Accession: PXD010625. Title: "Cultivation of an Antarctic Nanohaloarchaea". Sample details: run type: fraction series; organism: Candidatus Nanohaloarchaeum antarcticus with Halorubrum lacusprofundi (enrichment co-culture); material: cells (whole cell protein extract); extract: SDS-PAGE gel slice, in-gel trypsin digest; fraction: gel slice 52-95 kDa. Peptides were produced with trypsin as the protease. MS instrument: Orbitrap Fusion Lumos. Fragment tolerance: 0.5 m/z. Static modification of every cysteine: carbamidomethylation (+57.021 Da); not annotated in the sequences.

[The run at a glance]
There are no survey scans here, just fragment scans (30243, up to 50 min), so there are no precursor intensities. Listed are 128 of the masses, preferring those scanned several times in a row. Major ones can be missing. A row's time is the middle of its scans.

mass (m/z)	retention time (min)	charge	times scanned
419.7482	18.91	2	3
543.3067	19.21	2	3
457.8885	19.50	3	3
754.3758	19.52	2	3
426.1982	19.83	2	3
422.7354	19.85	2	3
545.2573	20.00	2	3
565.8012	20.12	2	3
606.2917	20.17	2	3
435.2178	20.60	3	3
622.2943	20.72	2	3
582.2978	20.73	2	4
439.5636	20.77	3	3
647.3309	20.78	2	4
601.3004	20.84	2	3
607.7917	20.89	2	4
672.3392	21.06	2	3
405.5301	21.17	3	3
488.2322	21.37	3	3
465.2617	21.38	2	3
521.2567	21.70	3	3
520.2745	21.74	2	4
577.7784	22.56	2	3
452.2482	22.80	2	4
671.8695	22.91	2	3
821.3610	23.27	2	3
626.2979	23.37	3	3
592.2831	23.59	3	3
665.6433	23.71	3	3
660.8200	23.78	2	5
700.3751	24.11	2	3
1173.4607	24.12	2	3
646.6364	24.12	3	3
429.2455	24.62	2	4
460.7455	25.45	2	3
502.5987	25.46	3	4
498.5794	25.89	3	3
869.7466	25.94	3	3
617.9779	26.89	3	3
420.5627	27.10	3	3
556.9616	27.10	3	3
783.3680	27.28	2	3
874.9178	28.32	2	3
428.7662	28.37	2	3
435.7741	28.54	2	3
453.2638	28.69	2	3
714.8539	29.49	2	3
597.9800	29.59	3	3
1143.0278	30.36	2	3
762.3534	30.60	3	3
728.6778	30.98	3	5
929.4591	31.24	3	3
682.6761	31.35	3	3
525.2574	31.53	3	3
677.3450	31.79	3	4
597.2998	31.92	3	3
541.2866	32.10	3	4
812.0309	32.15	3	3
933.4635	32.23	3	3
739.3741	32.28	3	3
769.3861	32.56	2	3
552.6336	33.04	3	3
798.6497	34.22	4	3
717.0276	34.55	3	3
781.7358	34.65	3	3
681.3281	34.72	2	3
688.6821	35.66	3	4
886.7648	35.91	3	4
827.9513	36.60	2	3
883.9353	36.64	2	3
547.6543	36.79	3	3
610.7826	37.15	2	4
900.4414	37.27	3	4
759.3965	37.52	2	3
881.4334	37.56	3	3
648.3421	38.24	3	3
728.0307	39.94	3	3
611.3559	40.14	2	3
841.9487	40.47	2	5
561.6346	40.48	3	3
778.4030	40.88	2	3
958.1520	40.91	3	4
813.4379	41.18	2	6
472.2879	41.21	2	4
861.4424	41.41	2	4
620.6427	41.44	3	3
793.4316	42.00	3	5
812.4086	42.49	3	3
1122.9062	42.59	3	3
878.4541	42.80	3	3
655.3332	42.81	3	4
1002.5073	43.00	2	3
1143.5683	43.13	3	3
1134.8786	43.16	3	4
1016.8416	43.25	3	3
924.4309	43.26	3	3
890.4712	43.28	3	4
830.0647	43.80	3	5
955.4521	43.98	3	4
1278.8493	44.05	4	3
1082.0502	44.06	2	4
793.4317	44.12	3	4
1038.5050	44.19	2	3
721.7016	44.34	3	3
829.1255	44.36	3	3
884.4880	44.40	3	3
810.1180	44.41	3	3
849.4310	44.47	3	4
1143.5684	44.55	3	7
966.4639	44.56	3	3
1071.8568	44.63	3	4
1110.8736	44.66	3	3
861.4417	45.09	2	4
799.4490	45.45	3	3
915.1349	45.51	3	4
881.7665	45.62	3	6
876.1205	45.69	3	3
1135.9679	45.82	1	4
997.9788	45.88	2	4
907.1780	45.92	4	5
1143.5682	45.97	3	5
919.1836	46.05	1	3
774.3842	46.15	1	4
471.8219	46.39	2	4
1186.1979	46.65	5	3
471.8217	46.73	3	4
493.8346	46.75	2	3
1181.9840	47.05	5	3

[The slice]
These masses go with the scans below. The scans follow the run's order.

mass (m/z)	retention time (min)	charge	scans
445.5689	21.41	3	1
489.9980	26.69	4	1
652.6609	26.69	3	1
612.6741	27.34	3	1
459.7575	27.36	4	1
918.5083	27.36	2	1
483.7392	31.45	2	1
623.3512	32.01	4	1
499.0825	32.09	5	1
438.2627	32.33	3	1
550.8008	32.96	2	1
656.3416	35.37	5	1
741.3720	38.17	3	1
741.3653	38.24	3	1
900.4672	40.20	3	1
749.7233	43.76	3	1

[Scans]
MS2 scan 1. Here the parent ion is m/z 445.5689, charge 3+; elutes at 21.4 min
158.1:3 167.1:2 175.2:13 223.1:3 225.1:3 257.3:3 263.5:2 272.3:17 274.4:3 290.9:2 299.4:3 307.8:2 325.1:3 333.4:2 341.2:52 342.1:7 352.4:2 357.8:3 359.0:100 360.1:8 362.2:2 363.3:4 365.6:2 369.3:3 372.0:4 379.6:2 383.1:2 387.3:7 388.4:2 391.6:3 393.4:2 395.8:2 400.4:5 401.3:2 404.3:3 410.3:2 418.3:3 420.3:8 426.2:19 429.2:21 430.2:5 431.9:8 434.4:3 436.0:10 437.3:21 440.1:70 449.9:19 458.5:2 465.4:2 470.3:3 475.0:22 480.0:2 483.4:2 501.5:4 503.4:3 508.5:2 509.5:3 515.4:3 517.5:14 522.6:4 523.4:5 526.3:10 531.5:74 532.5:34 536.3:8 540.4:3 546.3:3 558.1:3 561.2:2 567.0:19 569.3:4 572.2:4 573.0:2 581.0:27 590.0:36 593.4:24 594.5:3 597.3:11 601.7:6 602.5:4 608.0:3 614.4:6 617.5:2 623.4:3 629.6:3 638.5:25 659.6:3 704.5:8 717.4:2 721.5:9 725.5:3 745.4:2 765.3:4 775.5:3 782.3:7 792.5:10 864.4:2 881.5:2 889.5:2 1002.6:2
What each peak is:
| m/z | ion |
|---|---|
| 158.1 | y(1)-17 |
| 175.2 | y(1) |
| 272.3 | b(4)(2+) or b(2) |
| 307.8 | b(5)(2+) |
| 387.3 | b(3) |
| 388.4 | b(3) 13C |
| 437.3 | y(3) |
| 449.9 | b(8)(2+) |
| 475.0 | y(8)(2+) |
| 526.3 | b(4)-17 |
| 531.5 | b(9)(2+) |
| 536.3 | y(4) |
| 581.0 | b(10)(2+) or y(10)-18(2+) |
| 590.0 | y(10)(2+) |
| 593.4 | y(5) |
| 594.5 | y(5) 13C |
| 597.3 | b(5)-17 |
| 614.4 | b(5) |
| 721.5 | y(6) |
| 792.5 | y(7) |
Top candidate: RDDRAQGVYVR
Confidence in the match: 0.99

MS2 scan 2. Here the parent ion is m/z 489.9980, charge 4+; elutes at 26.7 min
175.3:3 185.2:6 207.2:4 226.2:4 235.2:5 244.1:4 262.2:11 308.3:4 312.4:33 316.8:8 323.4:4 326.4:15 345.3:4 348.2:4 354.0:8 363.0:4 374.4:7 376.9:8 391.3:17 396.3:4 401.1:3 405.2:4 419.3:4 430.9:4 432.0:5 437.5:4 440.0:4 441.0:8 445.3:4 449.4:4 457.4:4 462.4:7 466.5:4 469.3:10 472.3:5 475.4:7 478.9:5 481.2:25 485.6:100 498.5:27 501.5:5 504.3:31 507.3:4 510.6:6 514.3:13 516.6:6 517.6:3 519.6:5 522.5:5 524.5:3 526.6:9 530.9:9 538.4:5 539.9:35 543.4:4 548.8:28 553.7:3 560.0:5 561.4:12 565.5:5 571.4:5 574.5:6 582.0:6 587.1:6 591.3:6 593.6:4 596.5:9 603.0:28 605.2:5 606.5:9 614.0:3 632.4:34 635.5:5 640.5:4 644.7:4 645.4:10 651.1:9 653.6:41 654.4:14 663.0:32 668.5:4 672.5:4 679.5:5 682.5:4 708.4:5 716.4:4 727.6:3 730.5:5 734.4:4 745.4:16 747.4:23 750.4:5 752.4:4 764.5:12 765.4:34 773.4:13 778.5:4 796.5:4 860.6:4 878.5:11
What each peak is:
| m/z | ion |
|---|---|
| 175.3 | y(1) |
| 262.2 | y(2) |
| 316.8 | y(5)(2+) |
| 326.4 | b(6)(2+) |
| 376.9 | b(7)(2+) |
| 391.3 | y(3) |
| 485.6 | prec-18(4+) |
| 498.5 | b(10)(2+) |
| 504.3 | y(4) |
| 514.3 | b(5) |
| 539.9 | b(11)-18(2+) |
| 548.8 | b(11)(2+) |
| 596.5 | b(12)-18(2+) |
| 603.0 | y(11)(2+) |
| 632.4 | y(5) |
| 653.6 | y(12)(2+) |
| 663.0 | b(13)(2+) |
| 734.4 | b(7)-18 |
| 747.4 | y(6) |
| 752.4 | b(7) |
| 860.6 | y(7) |
Top candidate: GRGWGHTGADTLDKLESR via the M+1 peak
Confidence in the match: 0.99

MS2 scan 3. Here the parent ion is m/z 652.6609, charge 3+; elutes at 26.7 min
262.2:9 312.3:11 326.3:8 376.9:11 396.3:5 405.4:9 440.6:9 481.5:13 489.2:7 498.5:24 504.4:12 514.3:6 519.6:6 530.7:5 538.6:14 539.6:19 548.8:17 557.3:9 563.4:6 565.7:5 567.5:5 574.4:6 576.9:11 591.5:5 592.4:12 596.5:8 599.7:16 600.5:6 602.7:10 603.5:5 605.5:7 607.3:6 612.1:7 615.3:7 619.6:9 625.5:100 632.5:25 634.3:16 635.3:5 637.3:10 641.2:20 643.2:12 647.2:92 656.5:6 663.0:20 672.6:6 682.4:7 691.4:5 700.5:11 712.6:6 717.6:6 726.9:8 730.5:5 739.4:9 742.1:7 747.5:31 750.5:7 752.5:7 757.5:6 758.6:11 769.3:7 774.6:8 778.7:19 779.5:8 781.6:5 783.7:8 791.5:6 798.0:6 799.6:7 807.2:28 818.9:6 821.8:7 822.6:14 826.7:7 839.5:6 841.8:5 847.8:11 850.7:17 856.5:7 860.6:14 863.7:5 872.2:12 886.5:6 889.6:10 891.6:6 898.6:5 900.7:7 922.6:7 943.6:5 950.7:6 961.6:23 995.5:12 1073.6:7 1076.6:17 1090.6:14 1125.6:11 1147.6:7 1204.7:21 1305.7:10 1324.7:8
What each peak is:
| m/z | ion |
|---|---|
| 262.2 | y(2) |
| 376.9 | b(7)(2+) |
| 405.4 | b(8)(2+) |
| 440.6 | b(9)(2+) |
| 481.5 | y(8)(2+) |
| 498.5 | b(10)(2+) |
| 504.4 | y(4) |
| 514.3 | b(5) |
| 548.8 | b(11)(2+) |
| 574.4 | y(10)(2+) |
| 605.5 | b(12)(2+) |
| 632.5 | y(5) |
| 647.2 | prec-18(3+) |
| 663.0 | b(13)(2+) |
| 726.9 | b(14)(2+) |
| 730.5 | y(6)-17 |
| 747.5 | y(6) |
| 750.5 | y(14)(2+) |
| 752.5 | b(7) |
| 774.6 | b(15)-18(2+) |
| 783.7 | b(15)(2+) |
| 791.5 | b(8)-18 |
| 860.6 | y(7) |
| 872.2 | y(16)(2+) |
| 891.6 | b(17)(2+) |
| 943.6 | y(8)-18 |
| 961.6 | y(8) |
| 995.5 | b(10) |
| 1076.6 | y(9) |
| 1147.6 | y(10) |
| 1204.7 | y(11) |
| 1305.7 | y(12) |
| 1324.7 | b(13) |
Top candidate: GRGWGHTGADTLDKLESR
Confidence in the match: 0.99

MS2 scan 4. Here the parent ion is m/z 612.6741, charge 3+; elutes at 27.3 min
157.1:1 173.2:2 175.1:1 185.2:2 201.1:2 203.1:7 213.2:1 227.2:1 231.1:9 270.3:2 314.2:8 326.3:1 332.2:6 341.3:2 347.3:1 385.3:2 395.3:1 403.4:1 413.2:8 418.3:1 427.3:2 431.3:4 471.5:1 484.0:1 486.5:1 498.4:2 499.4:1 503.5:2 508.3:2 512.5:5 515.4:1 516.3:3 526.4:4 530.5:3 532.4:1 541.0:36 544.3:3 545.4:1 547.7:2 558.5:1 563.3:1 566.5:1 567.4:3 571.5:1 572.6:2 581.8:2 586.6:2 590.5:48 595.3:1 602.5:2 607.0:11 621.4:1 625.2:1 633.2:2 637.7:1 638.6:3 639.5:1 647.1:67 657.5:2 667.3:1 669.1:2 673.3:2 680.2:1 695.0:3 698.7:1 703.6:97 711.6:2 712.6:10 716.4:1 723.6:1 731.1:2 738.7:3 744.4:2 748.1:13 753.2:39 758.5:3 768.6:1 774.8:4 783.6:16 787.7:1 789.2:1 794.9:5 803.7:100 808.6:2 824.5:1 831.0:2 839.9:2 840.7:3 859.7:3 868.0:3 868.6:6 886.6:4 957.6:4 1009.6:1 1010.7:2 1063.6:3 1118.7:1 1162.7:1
What each peak is:
| m/z | ion |
|---|---|
| 203.1 | a(2) |
| 231.1 | b(2) |
| 314.2 | b(3)-18 |
| 332.2 | b(3) |
| 413.2 | b(4)-18 or y(4)-17 |
| 431.3 | b(4) |
| 512.5 | y(10)(2+) |
| 526.4 | b(5)-18 |
| 541.0 | y(11)(2+) |
| 544.3 | b(5) |
| 545.4 | b(5) 13C |
| 567.4 | y(5) |
| 590.5 | y(12)(2+) |
| 607.0 | prec-18(3+) |
| 647.1 | y(13)(2+) |
| 703.6 | y(14)(2+) |
| 753.2 | y(15)(2+) |
| 803.7 | y(16)(2+) |
| 868.0 | y(17)(2+) |
| 1063.6 | y(11)-17 |
Top candidate: TETVLLVGGGGREHAIAR
Confidence in the match: 0.99

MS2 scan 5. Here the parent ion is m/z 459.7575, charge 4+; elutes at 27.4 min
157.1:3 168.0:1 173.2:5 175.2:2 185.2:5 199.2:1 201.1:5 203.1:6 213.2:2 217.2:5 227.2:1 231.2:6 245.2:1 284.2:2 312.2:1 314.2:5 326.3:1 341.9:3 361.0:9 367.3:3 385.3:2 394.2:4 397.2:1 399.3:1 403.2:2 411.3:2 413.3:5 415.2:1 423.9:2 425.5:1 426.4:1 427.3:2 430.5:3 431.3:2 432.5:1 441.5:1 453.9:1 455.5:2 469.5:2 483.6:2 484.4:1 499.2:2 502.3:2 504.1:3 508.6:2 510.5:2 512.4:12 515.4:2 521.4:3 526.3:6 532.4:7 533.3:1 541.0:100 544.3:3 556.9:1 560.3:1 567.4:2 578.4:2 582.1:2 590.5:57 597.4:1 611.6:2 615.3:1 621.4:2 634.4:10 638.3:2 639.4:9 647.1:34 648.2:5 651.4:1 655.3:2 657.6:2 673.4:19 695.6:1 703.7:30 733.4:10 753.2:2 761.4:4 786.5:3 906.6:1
The same neutral mass as scan 4, in a different charge state and at about the same time. Recurring here: scan 4's b(2), b(5), y(5), y(10)(2+), y(11)(2+), y(12)(2+), y(13)(2+) and y(14)(2+).
What each peak is:
| m/z | ion |
|---|---|
| 157.1 | y(1)-18 |
| 203.1 | a(2) |
| 231.2 | b(2) |
| 284.2 | y(5)(2+) |
| 361.0 | y(11)(3+) |
| 512.4 | y(10)(2+) |
| 526.3 | b(5)-18 |
| 541.0 | y(11)(2+) |
| 544.3 | b(5) |
| 567.4 | y(5) |
| 590.5 | y(12)(2+) |
| 639.4 | b(6)-18 |
| 647.1 | y(13)(2+) |
| 703.7 | y(14)(2+) |
Top candidate: TETVLLVGGGGREHAIAR
Confidence in the match: 0.99

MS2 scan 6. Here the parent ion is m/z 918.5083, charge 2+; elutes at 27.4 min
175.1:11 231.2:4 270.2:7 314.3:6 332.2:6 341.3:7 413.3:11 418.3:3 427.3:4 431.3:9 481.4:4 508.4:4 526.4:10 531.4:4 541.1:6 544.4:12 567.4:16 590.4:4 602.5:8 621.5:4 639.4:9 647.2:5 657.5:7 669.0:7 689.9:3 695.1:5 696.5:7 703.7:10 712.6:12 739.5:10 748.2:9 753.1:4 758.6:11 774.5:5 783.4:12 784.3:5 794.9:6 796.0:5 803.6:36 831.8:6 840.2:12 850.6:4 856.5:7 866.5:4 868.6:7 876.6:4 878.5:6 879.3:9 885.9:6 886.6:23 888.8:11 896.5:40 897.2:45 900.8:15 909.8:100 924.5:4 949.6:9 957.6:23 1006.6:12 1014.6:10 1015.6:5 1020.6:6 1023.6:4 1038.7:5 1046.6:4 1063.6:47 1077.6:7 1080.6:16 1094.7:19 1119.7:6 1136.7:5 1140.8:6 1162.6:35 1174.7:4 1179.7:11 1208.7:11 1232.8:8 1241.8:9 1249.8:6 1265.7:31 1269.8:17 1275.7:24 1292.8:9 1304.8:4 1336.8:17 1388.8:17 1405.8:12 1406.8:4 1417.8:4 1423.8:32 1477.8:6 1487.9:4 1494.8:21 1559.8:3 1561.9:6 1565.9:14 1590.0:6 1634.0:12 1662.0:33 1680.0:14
Same neutral mass as scan 5, in a different charge state and at about the same time. The peaks in common include that scan's b(2), b(5), y(5), y(12)(2+) and y(14)(2+).
What each peak is:
| m/z | ion |
|---|---|
| 175.1 | y(1) |
| 231.2 | b(2) |
| 314.3 | b(3)-18 |
| 332.2 | b(3) |
| 341.3 | y(3)-18 |
| 413.3 | b(4)-18 or y(4)-17 |
| 431.3 | b(4) |
| 526.4 | b(5)-18 |
| 544.4 | b(5) |
| 567.4 | y(5) |
| 590.4 | y(12)(2+) |
| 639.4 | b(6)-18 |
| 657.5 | b(6) |
| 696.5 | y(6) |
| 703.7 | y(14)(2+) |
| 739.5 | b(15)(2+) or b(7)-17 |
| 753.1 | y(15)(2+) |
| 803.6 | y(16)(2+) |
| 909.8 | prec-18(2+) |
| 949.6 | y(9)-17 |
| 1006.6 | y(10)-17 |
| 1023.6 | y(10) |
| 1063.6 | y(11)-17 |
| 1080.6 | y(11) |
| 1140.8 | b(12) |
| 1162.6 | y(12)-17 |
| 1179.7 | y(12) |
| 1241.8 | a(13) |
| 1269.8 | b(13) |
| 1275.7 | y(13)-17 |
| 1292.8 | y(13) |
| 1388.8 | b(14)-18 or y(14)-17 |
| 1405.8 | y(14) |
| 1406.8 | b(14) |
| 1477.8 | b(15) |
| 1487.9 | y(15)-17 |
| 1634.0 | a(17) |
| 1662.0 | b(17) |
Top candidate: TETVLLVGGGGREHAIAR
Confidence in the match: 0.99

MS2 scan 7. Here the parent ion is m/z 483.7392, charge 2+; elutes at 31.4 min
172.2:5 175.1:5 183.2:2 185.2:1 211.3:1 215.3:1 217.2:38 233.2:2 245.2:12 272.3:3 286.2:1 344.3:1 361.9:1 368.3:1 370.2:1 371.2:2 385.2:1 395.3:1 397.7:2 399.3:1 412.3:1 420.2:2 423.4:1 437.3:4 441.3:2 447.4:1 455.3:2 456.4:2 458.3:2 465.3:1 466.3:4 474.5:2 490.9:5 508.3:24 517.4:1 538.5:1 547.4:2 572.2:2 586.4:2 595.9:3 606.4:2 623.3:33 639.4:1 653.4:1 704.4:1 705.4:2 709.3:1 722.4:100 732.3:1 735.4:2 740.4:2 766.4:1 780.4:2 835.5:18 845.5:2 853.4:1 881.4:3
What each peak is:
| m/z | ion |
|---|---|
| 175.1 | y(1) |
| 217.2 | a(2) |
| 245.2 | b(2) |
| 272.3 | y(2)-18 |
| 437.3 | y(3) |
| 441.3 | b(4)-18 |
| 508.3 | y(4) |
| 623.3 | y(5) |
| 705.4 | y(6)-17 |
| 722.4 | y(6) |
| 835.5 | y(7) |
Top candidate: MIVDAFDR
Confidence in the match: 0.99

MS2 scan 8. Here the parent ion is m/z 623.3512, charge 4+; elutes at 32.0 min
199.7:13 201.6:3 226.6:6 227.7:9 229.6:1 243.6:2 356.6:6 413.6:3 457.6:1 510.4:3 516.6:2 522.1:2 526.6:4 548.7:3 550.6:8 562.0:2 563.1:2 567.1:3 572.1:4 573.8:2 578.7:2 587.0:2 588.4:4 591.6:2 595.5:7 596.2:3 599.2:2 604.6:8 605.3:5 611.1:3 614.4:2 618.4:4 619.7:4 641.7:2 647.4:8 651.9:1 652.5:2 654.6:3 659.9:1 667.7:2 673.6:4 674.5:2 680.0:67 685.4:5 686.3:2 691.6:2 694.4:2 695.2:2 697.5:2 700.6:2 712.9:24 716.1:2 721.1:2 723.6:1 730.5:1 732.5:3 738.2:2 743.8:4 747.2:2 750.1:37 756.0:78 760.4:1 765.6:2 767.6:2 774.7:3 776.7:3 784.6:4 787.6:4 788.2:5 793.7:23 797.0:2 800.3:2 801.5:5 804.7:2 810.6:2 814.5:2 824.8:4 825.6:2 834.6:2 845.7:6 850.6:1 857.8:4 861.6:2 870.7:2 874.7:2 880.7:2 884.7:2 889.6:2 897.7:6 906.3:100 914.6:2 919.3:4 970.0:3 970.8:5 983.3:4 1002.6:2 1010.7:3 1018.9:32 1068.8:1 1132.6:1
What each peak is:
| m/z | ion |
|---|---|
| 604.6 | y(15)(3+) |
| 654.6 | y(5) |
| 685.4 | y(11)(2+) |
| 732.5 | b(13)(2+) |
| 750.1 | y(12)(2+) |
| 801.5 | y(6) |
| 845.7 | b(15)(2+) |
| 906.3 | y(15)(2+) |
| 914.6 | y(7) |
| 1018.9 | y(17)(2+) |
Top candidate: LIEVPKPNTEGREIIFQIHTR
Confidence in the match: 0.99

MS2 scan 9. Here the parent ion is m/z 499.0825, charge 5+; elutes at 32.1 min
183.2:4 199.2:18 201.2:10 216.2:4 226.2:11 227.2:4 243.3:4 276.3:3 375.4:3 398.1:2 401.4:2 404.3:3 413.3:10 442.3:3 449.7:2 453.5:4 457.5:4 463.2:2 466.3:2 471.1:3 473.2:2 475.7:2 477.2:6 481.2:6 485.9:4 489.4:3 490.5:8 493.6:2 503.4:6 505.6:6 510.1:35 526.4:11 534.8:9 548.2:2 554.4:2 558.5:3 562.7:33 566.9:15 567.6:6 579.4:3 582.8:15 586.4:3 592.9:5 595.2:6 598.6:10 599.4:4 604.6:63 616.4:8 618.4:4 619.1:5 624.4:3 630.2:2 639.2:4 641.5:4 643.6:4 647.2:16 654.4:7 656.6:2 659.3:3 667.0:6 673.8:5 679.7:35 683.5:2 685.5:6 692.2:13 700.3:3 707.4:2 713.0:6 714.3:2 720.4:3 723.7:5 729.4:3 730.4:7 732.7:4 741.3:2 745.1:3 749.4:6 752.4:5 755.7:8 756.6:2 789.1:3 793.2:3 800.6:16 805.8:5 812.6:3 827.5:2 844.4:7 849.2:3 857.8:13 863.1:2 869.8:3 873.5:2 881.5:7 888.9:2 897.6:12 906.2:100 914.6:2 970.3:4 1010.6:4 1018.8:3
What each peak is:
| m/z | ion |
|---|---|
| 199.2 | a(2) |
| 276.3 | y(2) |
| 413.3 | y(3) |
| 526.4 | y(4) |
| 604.6 | y(15)(3+) |
| 647.2 | y(16)(3+) |
| 654.4 | y(5) |
| 679.7 | y(17)(3+) |
| 800.6 | y(13)(2+) |
| 857.8 | y(14)(2+) |
| 897.6 | y(7)-17 or y(15)-17(2+) |
| 906.2 | y(15)(2+) |
| 914.6 | y(7) |
Top candidate: LIEVPKPNTEGREIIFQIHTR via the M+1 peak
Confidence in the match: 0.99

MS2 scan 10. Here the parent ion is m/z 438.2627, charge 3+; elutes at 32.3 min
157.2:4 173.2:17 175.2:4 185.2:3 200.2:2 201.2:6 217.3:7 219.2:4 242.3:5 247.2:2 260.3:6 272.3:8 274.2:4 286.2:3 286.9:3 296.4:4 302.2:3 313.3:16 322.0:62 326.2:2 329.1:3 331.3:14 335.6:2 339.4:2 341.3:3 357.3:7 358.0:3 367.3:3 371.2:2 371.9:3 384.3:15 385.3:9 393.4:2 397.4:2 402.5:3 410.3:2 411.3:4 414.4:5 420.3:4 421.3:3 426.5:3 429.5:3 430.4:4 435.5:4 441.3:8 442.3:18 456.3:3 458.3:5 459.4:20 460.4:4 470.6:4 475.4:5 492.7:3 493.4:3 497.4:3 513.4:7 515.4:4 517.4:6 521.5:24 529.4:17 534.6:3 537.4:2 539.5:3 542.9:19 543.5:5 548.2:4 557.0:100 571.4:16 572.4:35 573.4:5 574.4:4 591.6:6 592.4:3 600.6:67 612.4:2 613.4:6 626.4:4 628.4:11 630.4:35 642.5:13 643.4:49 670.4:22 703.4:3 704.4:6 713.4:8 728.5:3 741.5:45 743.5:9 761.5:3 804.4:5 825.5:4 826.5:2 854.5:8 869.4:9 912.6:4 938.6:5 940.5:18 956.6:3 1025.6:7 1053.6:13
What each peak is:
| m/z | ion |
|---|---|
| 201.2 | a(2) |
| 242.3 | y(2)-18 |
| 260.3 | y(2) |
| 313.3 | y(3)-18 |
| 322.0 | y(6)(2+) |
| 331.3 | y(3) |
| 357.3 | a(3) |
| 367.3 | b(3)-18 |
| 441.3 | y(4)-18 |
| 442.3 | y(4)-17 |
| 459.4 | y(4) |
| 460.4 | y(4) 13C |
| 542.9 | y(9)(2+) |
| 571.4 | b(4) |
| 572.4 | y(5) |
| 573.4 | y(5) 13C |
| 600.6 | y(10)(2+) |
| 642.5 | a(5) |
| 643.4 | y(6) |
| 670.4 | b(5) |
| 741.5 | b(6) |
| 854.5 | b(7) |
| 1053.6 | b(9) |
Top candidate: IDRWVALQAIK
Confidence in the match: 0.99

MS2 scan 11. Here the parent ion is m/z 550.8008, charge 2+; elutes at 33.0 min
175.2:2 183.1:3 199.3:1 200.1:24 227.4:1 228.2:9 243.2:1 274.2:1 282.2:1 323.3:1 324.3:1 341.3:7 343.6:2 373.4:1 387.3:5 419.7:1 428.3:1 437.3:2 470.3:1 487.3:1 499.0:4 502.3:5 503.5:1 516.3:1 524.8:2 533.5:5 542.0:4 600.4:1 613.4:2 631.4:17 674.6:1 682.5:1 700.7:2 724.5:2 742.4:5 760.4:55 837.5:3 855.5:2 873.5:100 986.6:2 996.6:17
What each peak is:
| m/z | ion |
|---|---|
| 175.2 | y(1) |
| 200.1 | a(2) |
| 228.2 | b(2) |
| 341.3 | b(3) |
| 387.3 | y(3) |
| 470.3 | b(4) |
| 502.3 | y(4) |
| 503.5 | y(4) 13C |
| 542.0 | prec-18(2+) |
| 631.4 | y(5) |
| 742.4 | y(6)-18 |
| 760.4 | y(6) |
| 873.5 | y(7) |
Top candidate: NLLEEDLVR
Confidence in the match: 0.99

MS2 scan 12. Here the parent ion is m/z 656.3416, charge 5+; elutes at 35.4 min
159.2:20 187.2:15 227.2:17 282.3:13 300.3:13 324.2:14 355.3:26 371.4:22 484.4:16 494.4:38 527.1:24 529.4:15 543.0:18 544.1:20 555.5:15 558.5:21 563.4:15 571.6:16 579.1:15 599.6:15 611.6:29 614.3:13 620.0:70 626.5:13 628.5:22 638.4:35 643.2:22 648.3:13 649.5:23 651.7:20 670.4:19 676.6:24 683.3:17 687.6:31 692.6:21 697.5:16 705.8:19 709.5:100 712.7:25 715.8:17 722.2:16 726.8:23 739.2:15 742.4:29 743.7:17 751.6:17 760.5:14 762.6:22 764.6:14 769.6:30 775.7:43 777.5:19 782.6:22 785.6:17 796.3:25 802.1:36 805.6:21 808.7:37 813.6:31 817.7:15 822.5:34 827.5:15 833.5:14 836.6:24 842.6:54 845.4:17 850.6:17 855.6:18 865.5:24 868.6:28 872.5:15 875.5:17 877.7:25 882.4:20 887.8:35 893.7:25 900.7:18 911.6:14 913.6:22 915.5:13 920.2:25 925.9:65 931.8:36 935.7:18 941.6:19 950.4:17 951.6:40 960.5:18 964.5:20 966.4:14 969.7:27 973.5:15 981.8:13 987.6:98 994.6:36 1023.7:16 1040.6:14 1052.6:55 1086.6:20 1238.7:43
What each peak is:
| m/z | ion |
|---|---|
| 159.2 | W immonium |
| 187.2 | b(2) |
| 300.3 | b(3) |
| 355.3 | y(3) or y(6)(2+) |
| 371.4 | b(4) |
| 484.4 | b(5) |
| 620.0 | y(10)(2+) |
| 628.5 | a(7) or y(16)(3+) |
| 638.4 | b(7)-18 |
| 709.5 | y(6) |
| 762.6 | b(15)(2+) |
| 775.7 | y(20)(3+) |
| 808.7 | y(21)(3+) |
| 822.5 | y(7) |
| 842.6 | y(22)(3+) |
| 855.6 | b(17)(2+) |
| 877.7 | y(15)(2+) |
| 931.8 | y(25)(3+) |
| 951.6 | y(8) |
| 1052.6 | y(9) |
| 1238.7 | y(10) |
Top candidate: VSIAIDGPTVGRDIEEGDTLWTEIPEKHAK via the M+1 peak
Confidence in the match: 0.99

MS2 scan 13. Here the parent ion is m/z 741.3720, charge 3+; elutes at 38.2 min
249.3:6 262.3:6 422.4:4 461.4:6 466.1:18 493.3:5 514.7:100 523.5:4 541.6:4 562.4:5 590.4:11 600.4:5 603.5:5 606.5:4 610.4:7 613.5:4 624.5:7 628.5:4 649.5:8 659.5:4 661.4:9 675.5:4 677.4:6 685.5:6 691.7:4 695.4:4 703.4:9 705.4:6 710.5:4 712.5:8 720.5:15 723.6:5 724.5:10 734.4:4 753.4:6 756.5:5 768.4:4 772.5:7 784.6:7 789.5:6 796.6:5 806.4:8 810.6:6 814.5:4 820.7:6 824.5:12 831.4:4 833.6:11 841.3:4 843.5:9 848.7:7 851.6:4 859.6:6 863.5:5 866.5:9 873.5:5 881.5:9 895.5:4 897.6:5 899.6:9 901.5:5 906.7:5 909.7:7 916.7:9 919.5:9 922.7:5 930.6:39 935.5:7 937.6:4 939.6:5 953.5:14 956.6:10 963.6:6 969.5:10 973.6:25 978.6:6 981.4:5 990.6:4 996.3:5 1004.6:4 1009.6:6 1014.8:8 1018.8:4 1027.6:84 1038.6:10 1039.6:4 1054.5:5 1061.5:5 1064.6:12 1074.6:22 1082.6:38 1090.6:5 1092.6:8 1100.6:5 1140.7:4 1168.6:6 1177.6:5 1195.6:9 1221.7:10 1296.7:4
What each peak is:
| m/z | ion |
|---|---|
| 249.3 | a(2) |
| 466.1 | y(9)(2+) |
| 493.3 | b(4) |
| 514.7 | y(10)(2+) |
| 590.4 | b(5) |
| 649.5 | y(6) |
| 661.4 | b(6) |
| 695.4 | b(12)(2+) |
| 703.4 | y(7)-17 |
| 720.5 | y(7) |
| 806.4 | b(7)-18 |
| 824.5 | b(7) |
| 833.6 | y(8) |
| 866.5 | b(16)(2+) |
| 930.6 | y(9) |
| 935.5 | b(8)-18 |
| 953.5 | b(8) |
| 973.6 | y(18)(2+) |
| 1027.6 | y(10) |
| 1038.6 | b(19)(2+) |
| 1064.6 | b(9)-18 |
| 1082.6 | b(9) |
| 1140.7 | y(11) |
| 1195.6 | b(10) |
Top candidate: YITDPAYEEIPPLASASWAK
Confidence in the match: 0.99

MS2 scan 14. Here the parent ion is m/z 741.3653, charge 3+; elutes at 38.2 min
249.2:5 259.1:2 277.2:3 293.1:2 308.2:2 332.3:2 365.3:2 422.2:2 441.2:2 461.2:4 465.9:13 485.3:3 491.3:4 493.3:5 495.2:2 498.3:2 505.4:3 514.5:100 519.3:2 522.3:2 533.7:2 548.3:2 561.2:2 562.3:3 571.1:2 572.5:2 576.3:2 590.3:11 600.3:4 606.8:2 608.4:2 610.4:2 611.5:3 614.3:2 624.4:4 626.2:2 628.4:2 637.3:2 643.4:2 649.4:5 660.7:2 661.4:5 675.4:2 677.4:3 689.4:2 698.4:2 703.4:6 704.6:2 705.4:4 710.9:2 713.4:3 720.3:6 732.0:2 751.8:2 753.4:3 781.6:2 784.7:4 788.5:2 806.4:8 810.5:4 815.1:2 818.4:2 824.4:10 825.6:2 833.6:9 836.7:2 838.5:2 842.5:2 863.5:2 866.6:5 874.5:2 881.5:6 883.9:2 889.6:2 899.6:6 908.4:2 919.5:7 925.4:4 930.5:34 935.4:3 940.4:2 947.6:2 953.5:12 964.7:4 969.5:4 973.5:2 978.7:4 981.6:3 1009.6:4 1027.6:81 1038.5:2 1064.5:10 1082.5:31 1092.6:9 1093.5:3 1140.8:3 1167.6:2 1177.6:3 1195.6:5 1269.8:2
Same precursor as scan 13 and at about the same time. Recurring here: that scan's y(7), y(8), y(9), y(9)(2+), y(10), y(10)(2+), y(11) and y(18)(2+).
What each peak is:
| m/z | ion |
|---|---|
| 249.2 | a(2) |
| 277.2 | b(2) |
| 465.9 | y(9)(2+) |
| 491.3 | y(4) |
| 493.3 | b(4) |
| 514.5 | y(10)(2+) |
| 590.3 | b(5) |
| 649.4 | y(6) |
| 661.4 | b(6) |
| 703.4 | y(7)-17 |
| 704.6 | y(7)-17 13C |
| 720.3 | y(7) |
| 781.6 | y(14)(2+) |
| 806.4 | b(7)-18 |
| 824.4 | b(7) |
| 825.6 | b(7) 13C |
| 833.6 | y(8) |
| 866.6 | b(16)(2+) |
| 930.5 | y(9) |
| 953.5 | b(8) |
| 973.5 | y(18)(2+) |
| 1009.6 | y(10)-18 |
| 1027.6 | y(10) |
| 1064.5 | b(9)-18 |
| 1082.5 | b(9) |
| 1140.8 | y(11) |
| 1177.6 | b(10)-18 |
| 1195.6 | b(10) |
Top candidate: YITDPAYEEIPPLASASWAK
Confidence in the match: 0.90

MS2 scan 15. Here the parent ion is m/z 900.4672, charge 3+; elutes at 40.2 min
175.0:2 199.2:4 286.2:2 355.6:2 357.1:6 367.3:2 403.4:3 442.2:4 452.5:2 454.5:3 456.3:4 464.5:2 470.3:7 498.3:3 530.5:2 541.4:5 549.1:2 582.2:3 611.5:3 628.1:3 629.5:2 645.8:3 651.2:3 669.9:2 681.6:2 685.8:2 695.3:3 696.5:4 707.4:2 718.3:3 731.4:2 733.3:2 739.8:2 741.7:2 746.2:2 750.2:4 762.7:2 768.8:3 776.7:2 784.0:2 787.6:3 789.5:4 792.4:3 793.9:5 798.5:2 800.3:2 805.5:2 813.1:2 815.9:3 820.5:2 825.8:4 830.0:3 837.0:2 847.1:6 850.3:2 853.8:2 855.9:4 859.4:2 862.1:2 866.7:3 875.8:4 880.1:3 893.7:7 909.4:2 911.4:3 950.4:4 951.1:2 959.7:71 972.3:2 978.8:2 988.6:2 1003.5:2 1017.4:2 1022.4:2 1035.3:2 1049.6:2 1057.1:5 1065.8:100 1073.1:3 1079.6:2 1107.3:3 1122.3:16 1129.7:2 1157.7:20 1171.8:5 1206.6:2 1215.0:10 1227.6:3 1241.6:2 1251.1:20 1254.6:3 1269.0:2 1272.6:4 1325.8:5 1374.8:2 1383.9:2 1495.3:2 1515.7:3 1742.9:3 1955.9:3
What each peak is:
| m/z | ion |
|---|---|
| 175.0 | y(1) |
| 199.2 | b(2) |
| 403.4 | y(3) |
| 456.3 | b(5) |
| 959.7 | y(17)(2+) |
| 1065.8 | y(19)(2+) |
| 1122.3 | y(20)(2+) |
| 1157.7 | y(21)(2+) |
| 1215.0 | y(22)(2+) |
| 1251.1 | y(23)(2+) |
| 1272.6 | y(11)-17 |
Top candidate: VVADALPDPATLFVSNSMPVRDLDR via the M+1 peak
Confidence in the match: 0.60
Next best: VVADALPDPATLFVSN[Deamidated]SMPVRDLDR (confidence 0.40)
Either deamidation, or the instrument picked a heavier isotope.

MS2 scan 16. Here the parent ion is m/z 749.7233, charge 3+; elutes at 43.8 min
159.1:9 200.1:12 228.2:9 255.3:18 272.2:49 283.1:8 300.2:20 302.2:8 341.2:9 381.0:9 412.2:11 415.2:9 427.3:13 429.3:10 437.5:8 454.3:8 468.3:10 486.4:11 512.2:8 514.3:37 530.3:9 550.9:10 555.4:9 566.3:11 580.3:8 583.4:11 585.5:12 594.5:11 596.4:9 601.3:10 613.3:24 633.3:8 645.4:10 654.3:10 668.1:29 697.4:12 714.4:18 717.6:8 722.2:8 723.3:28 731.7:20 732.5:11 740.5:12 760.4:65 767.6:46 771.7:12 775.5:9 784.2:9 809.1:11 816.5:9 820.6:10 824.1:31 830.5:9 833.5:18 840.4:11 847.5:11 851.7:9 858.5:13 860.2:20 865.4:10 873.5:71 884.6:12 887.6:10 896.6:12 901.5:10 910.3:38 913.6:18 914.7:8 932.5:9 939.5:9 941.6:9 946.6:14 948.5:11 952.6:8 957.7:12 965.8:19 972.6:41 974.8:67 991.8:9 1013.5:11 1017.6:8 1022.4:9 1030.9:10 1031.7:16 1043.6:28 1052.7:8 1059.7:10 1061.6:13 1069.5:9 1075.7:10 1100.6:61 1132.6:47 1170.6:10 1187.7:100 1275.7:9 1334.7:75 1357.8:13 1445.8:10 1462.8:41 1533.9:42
What each peak is:
| m/z | ion |
|---|---|
| 272.2 | a(2) |
| 300.2 | b(2) |
| 427.3 | y(3) |
| 429.3 | b(3) |
| 437.5 | y(7)(2+) |
| 512.2 | y(14)(3+) or b(4)-18 |
| 514.3 | y(4) |
| 530.3 | b(4) |
| 550.9 | y(10)(2+) |
| 583.4 | b(5)-18 |
| 594.5 | y(11)(2+) |
| 596.4 | y(5)-17 |
| 601.3 | b(5) |
| 613.3 | y(5) |
| 668.1 | y(12)(2+) |
| 714.4 | b(6) |
| 760.4 | y(6) |
| 767.6 | y(14)(2+) |
| 809.1 | b(15)-18(2+) |
| 824.1 | y(15)(2+) |
| 858.5 | b(16)-18(2+) |
| 873.5 | y(7) |
| 910.3 | y(17)(2+) |
| 913.6 | b(8) |
| 914.7 | b(8) 13C |
| 972.6 | y(8) |
| 974.8 | y(18)(2+) |
| 1043.6 | y(9) |
| 1100.6 | y(10) |
| 1170.6 | y(11)-17 |
| 1187.7 | y(11) |
| 1275.7 | b(12) |
| 1334.7 | y(12) |
| 1445.8 | y(13)-17 |
| 1462.8 | y(13) |
| 1533.9 | y(14) |
Top candidate: WLETALAQFSGAVLFVSHDR
Confidence in the match: 0.99

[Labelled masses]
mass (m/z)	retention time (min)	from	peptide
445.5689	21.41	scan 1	RDDRAQGVYVR
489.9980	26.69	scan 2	GRGWGHTGADTLDKLESR via the M+1 peak
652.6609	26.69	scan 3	GRGWGHTGADTLDKLESR
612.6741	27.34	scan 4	TETVLLVGGGGREHAIAR
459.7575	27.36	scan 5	TETVLLVGGGGREHAIAR
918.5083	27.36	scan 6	TETVLLVGGGGREHAIAR
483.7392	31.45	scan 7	MIVDAFDR
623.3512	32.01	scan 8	LIEVPKPNTEGREIIFQIHTR
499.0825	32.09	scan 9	LIEVPKPNTEGREIIFQIHTR via the M+1 peak
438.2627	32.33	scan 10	IDRWVALQAIK
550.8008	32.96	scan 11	NLLEEDLVR
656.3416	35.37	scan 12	VSIAIDGPTVGRDIEEGDTLWTEIPEKHAK via the M+1 peak
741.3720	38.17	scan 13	YITDPAYEEIPPLASASWAK
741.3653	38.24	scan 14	YITDPAYEEIPPLASASWAK
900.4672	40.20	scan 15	VVADALPDPATLFVSNSMPVRDLDR via the M+1 peak (uncertain)
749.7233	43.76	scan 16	WLETALAQFSGAVLFVSHDR